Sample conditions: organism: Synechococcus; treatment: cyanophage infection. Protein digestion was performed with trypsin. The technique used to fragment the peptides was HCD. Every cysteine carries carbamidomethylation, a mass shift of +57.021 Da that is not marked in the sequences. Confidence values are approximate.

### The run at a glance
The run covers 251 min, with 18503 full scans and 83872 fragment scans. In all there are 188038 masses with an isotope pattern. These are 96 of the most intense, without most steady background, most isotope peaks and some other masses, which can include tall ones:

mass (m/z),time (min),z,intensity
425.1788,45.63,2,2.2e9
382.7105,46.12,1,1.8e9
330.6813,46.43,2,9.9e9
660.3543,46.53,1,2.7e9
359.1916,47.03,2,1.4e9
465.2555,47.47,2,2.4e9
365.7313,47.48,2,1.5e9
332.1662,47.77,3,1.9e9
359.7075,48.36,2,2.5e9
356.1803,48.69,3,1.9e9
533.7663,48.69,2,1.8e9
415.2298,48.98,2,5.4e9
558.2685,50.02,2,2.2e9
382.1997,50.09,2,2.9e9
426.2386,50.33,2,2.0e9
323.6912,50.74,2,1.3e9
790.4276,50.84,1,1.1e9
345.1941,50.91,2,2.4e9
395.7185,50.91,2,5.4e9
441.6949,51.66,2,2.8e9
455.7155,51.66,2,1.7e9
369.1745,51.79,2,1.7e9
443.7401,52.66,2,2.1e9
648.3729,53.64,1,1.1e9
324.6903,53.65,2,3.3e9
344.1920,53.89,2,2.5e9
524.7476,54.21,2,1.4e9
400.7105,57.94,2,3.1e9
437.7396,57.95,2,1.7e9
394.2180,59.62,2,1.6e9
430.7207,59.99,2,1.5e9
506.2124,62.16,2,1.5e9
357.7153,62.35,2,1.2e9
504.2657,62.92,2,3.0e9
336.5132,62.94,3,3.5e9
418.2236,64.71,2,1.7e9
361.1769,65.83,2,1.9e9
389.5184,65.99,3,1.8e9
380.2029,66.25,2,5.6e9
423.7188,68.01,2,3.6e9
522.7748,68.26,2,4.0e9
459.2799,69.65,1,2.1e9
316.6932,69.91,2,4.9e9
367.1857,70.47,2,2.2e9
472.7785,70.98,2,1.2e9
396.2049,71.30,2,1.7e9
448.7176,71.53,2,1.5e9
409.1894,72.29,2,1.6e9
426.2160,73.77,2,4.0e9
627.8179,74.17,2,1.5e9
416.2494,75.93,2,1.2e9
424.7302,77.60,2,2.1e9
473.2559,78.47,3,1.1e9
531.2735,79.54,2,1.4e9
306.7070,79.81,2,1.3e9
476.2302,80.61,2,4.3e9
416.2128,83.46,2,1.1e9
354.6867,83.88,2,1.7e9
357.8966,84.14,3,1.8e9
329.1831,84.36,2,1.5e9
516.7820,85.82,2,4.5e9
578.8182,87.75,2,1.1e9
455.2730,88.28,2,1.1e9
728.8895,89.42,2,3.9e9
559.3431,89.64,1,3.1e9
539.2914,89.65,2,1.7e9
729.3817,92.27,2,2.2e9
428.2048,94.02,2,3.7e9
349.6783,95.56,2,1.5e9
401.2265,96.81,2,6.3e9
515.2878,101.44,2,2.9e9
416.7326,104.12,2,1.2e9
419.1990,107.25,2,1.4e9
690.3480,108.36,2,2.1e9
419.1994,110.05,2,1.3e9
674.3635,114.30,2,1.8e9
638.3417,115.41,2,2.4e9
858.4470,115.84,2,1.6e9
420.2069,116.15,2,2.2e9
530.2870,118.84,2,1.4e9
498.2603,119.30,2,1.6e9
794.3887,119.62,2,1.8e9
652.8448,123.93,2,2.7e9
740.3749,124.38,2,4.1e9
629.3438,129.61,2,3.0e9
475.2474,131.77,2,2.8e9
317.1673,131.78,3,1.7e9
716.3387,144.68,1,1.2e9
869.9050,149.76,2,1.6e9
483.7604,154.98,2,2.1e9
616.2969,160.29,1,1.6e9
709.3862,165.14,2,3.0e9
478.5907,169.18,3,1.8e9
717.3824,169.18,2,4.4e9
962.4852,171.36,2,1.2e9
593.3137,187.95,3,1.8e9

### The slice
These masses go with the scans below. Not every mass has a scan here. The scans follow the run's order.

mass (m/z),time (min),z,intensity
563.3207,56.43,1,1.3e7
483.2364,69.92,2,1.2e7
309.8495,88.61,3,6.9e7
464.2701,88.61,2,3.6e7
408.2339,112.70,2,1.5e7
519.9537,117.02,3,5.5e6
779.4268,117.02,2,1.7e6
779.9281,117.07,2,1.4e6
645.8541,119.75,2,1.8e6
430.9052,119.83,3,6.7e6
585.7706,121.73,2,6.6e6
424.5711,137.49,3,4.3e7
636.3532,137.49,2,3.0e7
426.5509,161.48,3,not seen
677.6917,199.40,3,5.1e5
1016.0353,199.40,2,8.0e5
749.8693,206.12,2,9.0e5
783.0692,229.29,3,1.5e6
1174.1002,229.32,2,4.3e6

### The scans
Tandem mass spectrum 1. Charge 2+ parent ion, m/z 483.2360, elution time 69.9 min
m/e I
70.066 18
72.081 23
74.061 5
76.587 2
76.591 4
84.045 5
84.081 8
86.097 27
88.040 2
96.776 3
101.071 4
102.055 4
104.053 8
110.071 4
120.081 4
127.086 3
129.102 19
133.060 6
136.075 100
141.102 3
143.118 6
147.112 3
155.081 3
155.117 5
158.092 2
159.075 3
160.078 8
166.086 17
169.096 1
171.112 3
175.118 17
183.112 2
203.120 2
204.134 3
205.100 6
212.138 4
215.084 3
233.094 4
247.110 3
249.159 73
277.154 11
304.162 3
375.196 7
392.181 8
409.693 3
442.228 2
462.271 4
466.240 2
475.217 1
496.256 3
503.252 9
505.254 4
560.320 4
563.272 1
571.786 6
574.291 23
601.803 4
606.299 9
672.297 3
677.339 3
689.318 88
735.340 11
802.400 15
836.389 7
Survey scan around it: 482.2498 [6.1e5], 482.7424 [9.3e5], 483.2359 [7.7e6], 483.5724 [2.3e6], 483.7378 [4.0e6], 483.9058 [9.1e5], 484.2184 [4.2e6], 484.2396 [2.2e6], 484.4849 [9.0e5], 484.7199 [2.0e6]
Explained peaks:
175.118  y1 +R
304.162  y2 +E
375.196  y3 +A
503.252  y4 +Q
574.291  y5 +A
689.318  y6 +D
802.400  y7 +L
277.154  b2 +YL
392.181  b3 +D
158.092  y1-NH3
672.297  y6-NH3
249.159  a2
84.045  imm. E-H2O
86.097  imm. L/I
88.040  imm. D
101.071  imm. Q
102.055  imm. E
136.075  imm. Y
Assignment: YLDAQAER
Assignment confidence: 0.99
Likely interfering peptide: MTETGCLR/2 at m/z 484.22, with b2 233.094, y4 505.254, y5 606.299, y6 735.340, y7 836.389

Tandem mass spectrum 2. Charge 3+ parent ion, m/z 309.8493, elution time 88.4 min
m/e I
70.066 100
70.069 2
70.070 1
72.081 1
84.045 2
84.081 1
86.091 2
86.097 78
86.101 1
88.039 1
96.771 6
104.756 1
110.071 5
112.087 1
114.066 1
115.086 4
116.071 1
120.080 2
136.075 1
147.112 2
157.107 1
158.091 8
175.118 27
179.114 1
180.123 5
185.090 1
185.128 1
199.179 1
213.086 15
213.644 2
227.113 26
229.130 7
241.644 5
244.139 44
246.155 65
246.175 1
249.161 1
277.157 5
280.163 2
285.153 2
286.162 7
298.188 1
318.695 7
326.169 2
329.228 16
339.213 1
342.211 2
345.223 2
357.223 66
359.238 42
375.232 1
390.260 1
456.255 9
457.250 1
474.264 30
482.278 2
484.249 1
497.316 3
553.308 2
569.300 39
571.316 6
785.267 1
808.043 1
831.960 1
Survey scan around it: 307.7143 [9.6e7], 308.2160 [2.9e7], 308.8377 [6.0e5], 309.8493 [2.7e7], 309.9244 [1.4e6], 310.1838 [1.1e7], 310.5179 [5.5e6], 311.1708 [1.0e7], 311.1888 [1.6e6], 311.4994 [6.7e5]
Explained peaks:
175.118  y1 +R
246.155  y2 +A
359.238  y3 +L
180.123  y3++
474.264  y4 +D
571.316  y5 +P
286.162  y5++
244.139  b2 +SR
357.223  b3 +L
179.114  b3++
569.300  b5 +PD
285.153  b5++
157.107  y1-H2O
158.091  y1-NH3
229.130  y2-NH3
342.211  y3-NH3
456.255  y4-H2O
553.308  y5-H2O
277.157  y5-H2O++
227.113  b2-NH3
339.213  b3-H2O
329.228  a3
185.090  int. PD-CO
185.128  int. LA
213.086  int. PD
326.169  int. LPD
70.066  imm. P
86.097  imm. L/I
88.039  imm. D
112.087  imm. R-NH3
Assignment: SRLPDLAR
Assignment confidence: 0.99

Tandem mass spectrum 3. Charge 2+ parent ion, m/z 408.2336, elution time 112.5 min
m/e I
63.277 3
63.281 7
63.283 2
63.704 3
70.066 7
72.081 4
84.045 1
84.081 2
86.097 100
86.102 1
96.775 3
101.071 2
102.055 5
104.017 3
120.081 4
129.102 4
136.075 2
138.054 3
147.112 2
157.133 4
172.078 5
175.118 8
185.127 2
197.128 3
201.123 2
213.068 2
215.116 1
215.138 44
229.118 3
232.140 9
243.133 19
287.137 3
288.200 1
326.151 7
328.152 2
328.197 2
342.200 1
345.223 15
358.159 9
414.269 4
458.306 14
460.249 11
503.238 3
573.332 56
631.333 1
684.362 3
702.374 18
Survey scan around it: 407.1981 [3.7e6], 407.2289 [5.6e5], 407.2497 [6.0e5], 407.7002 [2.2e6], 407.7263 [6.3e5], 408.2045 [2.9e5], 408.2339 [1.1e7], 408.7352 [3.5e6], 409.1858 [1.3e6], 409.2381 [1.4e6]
Explained peaks:
175.118  y1 +R
232.140  y2 +G
345.223  y3 +I
458.306  y4 +L
573.332  y5 +D
702.374  y6 +E
243.133  b2 +LE
358.159  b3 +D
328.197  y3-NH3
684.362  y6-H2O
215.138  a2
201.123  int. DL-CO
229.118  int. DL
342.200  int. DLI
84.045  imm. E-H2O
86.097  imm. L/I
102.055  imm. E
Assignment: LEDLIGR
Assignment confidence: 0.98

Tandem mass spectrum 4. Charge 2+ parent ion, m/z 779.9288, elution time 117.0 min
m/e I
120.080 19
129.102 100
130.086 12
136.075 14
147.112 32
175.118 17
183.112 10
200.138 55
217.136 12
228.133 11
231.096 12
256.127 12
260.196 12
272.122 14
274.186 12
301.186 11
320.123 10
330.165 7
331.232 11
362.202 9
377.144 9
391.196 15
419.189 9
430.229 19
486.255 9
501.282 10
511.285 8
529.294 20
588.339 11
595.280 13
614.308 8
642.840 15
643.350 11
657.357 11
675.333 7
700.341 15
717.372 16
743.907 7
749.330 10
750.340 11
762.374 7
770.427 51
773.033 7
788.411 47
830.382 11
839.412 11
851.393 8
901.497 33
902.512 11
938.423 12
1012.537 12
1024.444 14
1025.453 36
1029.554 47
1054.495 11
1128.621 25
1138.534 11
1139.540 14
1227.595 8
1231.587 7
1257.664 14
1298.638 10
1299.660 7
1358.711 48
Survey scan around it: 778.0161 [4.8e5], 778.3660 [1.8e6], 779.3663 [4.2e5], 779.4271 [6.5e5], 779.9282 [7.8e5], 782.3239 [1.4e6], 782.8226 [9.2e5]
Explained peaks:
147.112  y1 +K
260.196  y2 +I
331.232  y3 +A
588.339  y5 +QE
717.372  y6 +E
788.411  y7 +A
901.497  y8 +I
1029.554  y9 +Q
1128.621  y10 +V
1257.664  y11 +E
1358.711  y12 +T
743.907  y13++ +K
200.138  b2 +AK
301.186  b3 +T
430.229  b4 +E
529.294  b5 +V
657.357  b6 +Q
770.427  b7 +I
614.308  b11++
1298.638  b12 +A
129.102  y1-H2O
130.086  y1-NH3
700.341  y6-NH3
1012.537  y9-NH3
183.112  b2-NH3
511.285  b5-H2O
228.133  int. VQ
231.096  int. TE
330.165  int. TEV
Assignment: AKTEVQIAEQEAIK with an M+1 precursor
Assignment confidence: 0.99

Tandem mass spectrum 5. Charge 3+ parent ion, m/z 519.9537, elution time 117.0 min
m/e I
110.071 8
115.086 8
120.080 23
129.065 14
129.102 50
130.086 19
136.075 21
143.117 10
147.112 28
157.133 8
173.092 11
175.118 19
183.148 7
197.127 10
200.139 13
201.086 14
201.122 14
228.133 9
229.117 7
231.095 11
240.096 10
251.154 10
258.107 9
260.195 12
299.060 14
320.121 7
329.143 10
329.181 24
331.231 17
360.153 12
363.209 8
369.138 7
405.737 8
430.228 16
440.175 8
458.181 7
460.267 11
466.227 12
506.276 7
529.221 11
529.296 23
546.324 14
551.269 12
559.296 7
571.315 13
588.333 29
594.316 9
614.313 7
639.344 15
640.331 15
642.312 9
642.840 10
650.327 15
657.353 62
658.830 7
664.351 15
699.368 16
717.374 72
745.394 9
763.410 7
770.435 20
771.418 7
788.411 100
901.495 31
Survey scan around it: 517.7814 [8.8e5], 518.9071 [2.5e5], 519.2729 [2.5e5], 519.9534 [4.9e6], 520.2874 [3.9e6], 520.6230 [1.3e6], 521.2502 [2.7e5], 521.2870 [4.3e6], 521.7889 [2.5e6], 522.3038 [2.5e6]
Explained peaks:
147.112  y1 +K
260.195  y2 +I
331.231  y3 +A
588.333  y5 +QE
717.374  y6 +E
788.411  y7 +A
901.495  y8 +I
200.139  b2 +AK
430.228  b4 +TE
529.296  b5 +V
657.353  b6 +Q
329.181  b6++
770.435  b7 +I
614.313  b11++
129.102  y1-H2O
130.086  y1-NH3
699.368  y6-H2O
506.276  y9-H2O++
639.344  b6-H2O
640.331  b6-NH3
173.092  int. AE-CO
201.086  int. AE
201.122  int. EV-CO
228.133  int. VQ
229.117  int. EV
231.095  int. TE
240.096  int. EQ-H2O
258.107  int. EQ
329.143  int. AEQ
Assignment: AKTEVQIAEQEAIK
Assignment confidence: 0.99

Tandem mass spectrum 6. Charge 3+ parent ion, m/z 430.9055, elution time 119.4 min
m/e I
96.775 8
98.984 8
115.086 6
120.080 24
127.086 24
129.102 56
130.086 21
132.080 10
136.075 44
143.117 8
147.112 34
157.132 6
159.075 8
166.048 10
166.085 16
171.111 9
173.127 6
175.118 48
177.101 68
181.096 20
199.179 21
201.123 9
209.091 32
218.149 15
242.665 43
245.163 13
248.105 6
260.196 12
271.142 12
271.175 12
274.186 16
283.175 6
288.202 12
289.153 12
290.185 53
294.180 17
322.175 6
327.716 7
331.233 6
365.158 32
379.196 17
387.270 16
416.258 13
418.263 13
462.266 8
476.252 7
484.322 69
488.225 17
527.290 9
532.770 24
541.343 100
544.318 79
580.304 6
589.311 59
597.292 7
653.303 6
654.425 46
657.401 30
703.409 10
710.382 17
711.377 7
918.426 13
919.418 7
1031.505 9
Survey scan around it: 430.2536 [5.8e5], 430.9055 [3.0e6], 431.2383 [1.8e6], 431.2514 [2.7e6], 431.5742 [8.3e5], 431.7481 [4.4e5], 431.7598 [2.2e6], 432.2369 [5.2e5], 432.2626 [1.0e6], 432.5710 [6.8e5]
Explained peaks:
147.112  y1 +K
260.196  y2 +L
331.233  y3 +A
418.263  y4 +S
532.770  y9++
589.311  y10++ +L
710.382  b6
1031.505  b9 +YSA
129.102  y1-H2O
130.086  y1-NH3
201.123  y4-NH3++
580.304  y10-H2O++
199.179  a2
136.075  imm. Y
Assignment: LLRPDDYSALK
Assignment confidence: 0.99

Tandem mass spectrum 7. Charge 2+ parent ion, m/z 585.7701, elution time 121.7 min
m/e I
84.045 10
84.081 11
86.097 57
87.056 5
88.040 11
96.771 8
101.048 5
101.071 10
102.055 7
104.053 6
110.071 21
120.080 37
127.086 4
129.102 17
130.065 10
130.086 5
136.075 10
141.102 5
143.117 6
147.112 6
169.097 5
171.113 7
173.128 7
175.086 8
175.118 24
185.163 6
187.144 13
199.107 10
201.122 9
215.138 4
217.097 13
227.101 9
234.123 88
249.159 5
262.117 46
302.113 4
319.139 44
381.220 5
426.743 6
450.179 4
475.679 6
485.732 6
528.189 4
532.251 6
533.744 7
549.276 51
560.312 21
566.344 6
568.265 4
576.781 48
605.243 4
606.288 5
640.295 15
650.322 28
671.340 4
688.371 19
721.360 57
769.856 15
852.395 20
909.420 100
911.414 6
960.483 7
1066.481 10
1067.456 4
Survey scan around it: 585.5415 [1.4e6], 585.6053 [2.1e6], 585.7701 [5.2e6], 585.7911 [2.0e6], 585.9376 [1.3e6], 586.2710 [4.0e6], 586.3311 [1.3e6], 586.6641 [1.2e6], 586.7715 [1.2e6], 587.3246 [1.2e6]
Explained peaks:
175.118  y1 +R
549.276  y5
650.322  y6 +T
721.360  y7 +A
852.395  y8 +M
909.420  y9 +G
262.117  b2 +NF
319.139  b3 +G
450.179  b4 +M
532.251  y5-NH3
302.113  b3-NH3
87.056  a1
234.123  a2
171.113  int. TP-CO
199.107  int. TP
104.053  imm. M
120.080  imm. F
136.075  imm. Y
Assignment: NFGMATPGGYR
Assignment confidence: 0.99

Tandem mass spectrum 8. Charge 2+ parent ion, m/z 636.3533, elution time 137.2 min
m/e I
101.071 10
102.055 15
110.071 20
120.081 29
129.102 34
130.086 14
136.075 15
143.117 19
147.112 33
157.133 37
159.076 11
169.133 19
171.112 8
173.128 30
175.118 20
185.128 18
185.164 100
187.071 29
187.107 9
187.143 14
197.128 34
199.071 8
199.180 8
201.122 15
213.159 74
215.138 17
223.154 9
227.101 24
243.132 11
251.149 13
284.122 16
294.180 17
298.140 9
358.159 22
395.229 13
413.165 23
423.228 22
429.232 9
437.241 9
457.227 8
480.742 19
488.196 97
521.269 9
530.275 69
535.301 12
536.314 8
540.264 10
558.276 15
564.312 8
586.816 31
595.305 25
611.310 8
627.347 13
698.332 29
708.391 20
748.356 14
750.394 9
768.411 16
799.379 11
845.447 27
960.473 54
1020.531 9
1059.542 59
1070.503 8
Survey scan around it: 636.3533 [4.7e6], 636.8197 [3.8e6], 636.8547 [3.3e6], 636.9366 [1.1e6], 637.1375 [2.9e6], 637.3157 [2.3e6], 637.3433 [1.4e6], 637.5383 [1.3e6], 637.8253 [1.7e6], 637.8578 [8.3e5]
Explained peaks:
147.112  y1 +K
294.180  y2 +F
395.229  y3 +T
595.305  y5 +AE
708.391  y6 +L
845.447  y7 +H
423.228  y7++
960.473  y8 +D
480.742  y8++
1059.542  y9 +V
530.275  y9++
586.816  y10++ +I
213.159  b2 +VI
564.312  b5 +VDH
129.102  y1-H2O
130.086  y1-NH3
521.269  y9-H2O++
185.164  a2
536.314  a5
627.347  precursor-H2O++
157.133  int. LA-CO
185.128  int. LA
223.154  int. HL-CO
251.149  int. HL
102.055  imm. E
110.071  imm. H
120.081  imm. F
Assignment: VIVDHLAETFK
Assignment confidence: 0.99

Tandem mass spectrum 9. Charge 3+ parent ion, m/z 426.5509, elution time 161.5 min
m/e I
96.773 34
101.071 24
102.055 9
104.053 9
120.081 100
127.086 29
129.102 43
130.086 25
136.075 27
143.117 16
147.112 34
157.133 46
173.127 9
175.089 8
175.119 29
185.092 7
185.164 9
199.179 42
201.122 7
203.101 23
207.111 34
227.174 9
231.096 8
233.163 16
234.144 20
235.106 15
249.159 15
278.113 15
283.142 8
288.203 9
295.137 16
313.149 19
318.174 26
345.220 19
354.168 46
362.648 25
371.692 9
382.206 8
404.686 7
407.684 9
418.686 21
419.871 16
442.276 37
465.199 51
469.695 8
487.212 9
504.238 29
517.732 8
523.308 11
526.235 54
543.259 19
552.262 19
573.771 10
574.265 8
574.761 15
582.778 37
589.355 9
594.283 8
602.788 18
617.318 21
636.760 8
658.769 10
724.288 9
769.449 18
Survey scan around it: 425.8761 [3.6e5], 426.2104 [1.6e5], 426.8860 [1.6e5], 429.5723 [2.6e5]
Explained peaks:
175.119  y1 +R
288.203  y2 +L
345.220  y3 +G
442.276  y4 +P
724.288  y6 +DE(ca)
362.648  y6++
469.695  y8++ +VD
526.235  y9++ +L
582.778  y10++ +L
227.174  b2 +LL
573.771  y10-H2O++
574.265  y10-NH3++
199.179  a2
Assignment: LLLVDDEPGLR and a calcium ion in place of two protons (+37.947 Da), position not fixed by the fragments
Assignment confidence: 0.90

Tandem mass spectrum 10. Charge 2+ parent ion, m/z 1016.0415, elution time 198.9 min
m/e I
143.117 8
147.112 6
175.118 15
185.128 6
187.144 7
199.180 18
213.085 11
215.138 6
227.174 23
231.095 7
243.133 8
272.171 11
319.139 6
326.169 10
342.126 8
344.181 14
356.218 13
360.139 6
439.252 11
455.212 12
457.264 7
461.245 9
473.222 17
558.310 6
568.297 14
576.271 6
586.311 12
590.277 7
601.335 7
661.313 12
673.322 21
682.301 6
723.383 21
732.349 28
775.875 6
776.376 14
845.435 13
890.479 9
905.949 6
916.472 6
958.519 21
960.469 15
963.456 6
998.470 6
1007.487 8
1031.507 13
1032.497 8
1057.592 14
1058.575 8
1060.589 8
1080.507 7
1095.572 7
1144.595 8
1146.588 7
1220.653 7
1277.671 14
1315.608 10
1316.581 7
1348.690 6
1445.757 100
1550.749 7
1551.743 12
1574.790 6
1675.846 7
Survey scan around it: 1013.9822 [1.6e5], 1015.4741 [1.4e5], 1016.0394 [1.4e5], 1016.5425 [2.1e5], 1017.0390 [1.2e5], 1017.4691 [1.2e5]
Explained peaks:
147.112  y1 +K
590.277  y5
661.313  y6 +A
732.349  y7 +A
845.435  y8 +I
958.519  y9 +L
1057.592  y10 +V
1220.653  y11 +Y
1277.671  y12 +G
1445.757  y14 +PA
723.383  y14++
1574.790  y15 +E
1675.846  y16 +T
227.174  b2 +IL
356.218  b3 +E
457.264  b4 +T
586.311  b5 +E
439.252  b4-H2O
568.297  b5-H2O
199.180  a2
558.310  a5
185.128  int. IA
213.085  int. ET-H2O
215.138  int. LE-CO
231.095  int. ET
243.133  int. LE
326.169  int. LET-H2O
342.126  int. ETE-H2O
344.181  int. LET
360.139  int. ETE
473.222  int. LETE
601.335  int. PAGYVL
Assignment: ILETEPAGYVLIAANEAEK
Assignment confidence: 0.90

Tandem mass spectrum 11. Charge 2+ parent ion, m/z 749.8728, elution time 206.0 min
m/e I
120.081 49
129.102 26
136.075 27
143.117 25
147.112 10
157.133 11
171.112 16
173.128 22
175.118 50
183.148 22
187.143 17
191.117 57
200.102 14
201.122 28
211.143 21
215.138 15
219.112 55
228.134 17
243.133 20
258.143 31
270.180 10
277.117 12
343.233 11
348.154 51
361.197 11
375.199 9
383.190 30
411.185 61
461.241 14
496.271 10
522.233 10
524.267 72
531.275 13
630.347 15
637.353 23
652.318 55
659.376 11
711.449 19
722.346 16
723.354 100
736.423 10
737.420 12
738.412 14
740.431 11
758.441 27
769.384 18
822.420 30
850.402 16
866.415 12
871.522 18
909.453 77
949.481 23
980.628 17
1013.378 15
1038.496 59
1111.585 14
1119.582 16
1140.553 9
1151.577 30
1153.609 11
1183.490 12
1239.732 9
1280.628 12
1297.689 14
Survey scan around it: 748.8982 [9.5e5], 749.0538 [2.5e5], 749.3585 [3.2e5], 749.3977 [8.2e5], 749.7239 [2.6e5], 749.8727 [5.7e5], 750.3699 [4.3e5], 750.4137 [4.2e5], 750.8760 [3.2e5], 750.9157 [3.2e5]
Explained peaks:
175.118  y1 +R
361.197  y2 +W
652.318  y5 +GAY
723.354  y6 +A
822.420  y7 +V
909.453  y8 +S
1038.496  y9 +E
1151.577  y10 +L
1280.628  y11 +E
219.112  b2 +AF
348.154  b3 +E
461.241  b4 +L
191.117  a2
143.117  int. VA-CO
171.112  int. VA
200.102  int. AGA
215.138  int. EL-CO
228.134  int. VAG
243.133  int. EL
258.143  int. SVA
277.117  int. FE
120.081  imm. F
136.075  imm. Y
Assignment: AFELESVAGAYWR
Assignment confidence: 0.90

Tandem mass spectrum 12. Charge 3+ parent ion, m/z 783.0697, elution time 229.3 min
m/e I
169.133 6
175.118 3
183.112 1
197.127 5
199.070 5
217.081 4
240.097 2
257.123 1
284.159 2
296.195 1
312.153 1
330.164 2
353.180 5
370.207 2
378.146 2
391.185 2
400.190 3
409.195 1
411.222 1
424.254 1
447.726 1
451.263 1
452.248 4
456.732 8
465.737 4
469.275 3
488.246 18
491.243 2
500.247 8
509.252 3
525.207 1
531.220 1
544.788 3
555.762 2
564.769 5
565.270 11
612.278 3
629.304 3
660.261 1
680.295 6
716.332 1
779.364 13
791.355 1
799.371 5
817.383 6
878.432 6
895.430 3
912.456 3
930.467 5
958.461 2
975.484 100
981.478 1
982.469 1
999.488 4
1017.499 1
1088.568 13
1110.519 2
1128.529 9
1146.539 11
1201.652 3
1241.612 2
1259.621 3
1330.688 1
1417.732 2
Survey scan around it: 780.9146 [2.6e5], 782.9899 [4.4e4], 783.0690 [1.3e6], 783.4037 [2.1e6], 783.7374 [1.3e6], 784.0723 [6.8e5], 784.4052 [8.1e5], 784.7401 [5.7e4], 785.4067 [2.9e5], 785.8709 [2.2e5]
Explained peaks:
175.118  y1 +R
565.270  y4 +NFE
680.295  y5 +D
779.364  y6 +V
878.432  y7 +V
975.484  y8 +P
488.246  y8++
1088.568  y9 +L
544.788  y9++
1201.652  y10 +I
1330.688  y11 +E
1417.732  y12 +S
257.123  b2 +QQ
370.207  b3 +L
469.275  b4 +V
629.304  b5 +C
716.332  b6 +S
817.383  b7 +T
930.467  b8 +L
1017.499  b9 +S
1146.539  b10 +E
1259.621  b11 +I
958.461  y8-NH3
240.097  b2-NH3
353.180  b3-NH3
451.263  b4-H2O
452.248  b4-NH3
612.278  b5-NH3
799.371  b7-H2O
912.456  b8-H2O
999.488  b9-H2O
1128.529  b10-H2O
1241.612  b11-H2O
169.133  int. PV-CO
197.127  int. PV
199.070  int. SE-H2O
217.081  int. SE
296.195  int. PVV
312.153  int. LSE-H2O
330.164  int. LSE
411.222  int. PVVD
Assignment: QQLVCSTLSEILPVVDNFER
Assignment confidence: 0.99

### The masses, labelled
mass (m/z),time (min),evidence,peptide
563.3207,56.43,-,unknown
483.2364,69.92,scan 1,YLDAQAER
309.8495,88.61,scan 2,SRLPDLAR
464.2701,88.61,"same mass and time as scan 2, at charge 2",SRLPDLAR
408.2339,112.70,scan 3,LEDLIGR
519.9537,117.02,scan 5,AKTEVQIAEQEAIK
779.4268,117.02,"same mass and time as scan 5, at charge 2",AKTEVQIAEQEAIK
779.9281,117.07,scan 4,AKTEVQIAEQEAIK with an M+1 precursor
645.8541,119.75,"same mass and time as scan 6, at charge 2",LLRPDDYSALK
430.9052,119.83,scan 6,LLRPDDYSALK
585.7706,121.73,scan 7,NFGMATPGGYR
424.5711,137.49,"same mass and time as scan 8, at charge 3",VIVDHLAETFK
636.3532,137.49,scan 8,VIVDHLAETFK
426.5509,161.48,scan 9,"LLLVDDEPGLR and a calcium ion in place of two protons (+37.947 Da), position not fixed by the fragments"
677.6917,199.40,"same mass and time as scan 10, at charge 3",ILETEPAGYVLIAANEAEK
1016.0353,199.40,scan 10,ILETEPAGYVLIAANEAEK
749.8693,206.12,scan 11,AFELESVAGAYWR
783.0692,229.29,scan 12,QQLVCSTLSEILPVVDNFER
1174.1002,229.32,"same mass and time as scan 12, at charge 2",QQLVCSTLSEILPVVDNFER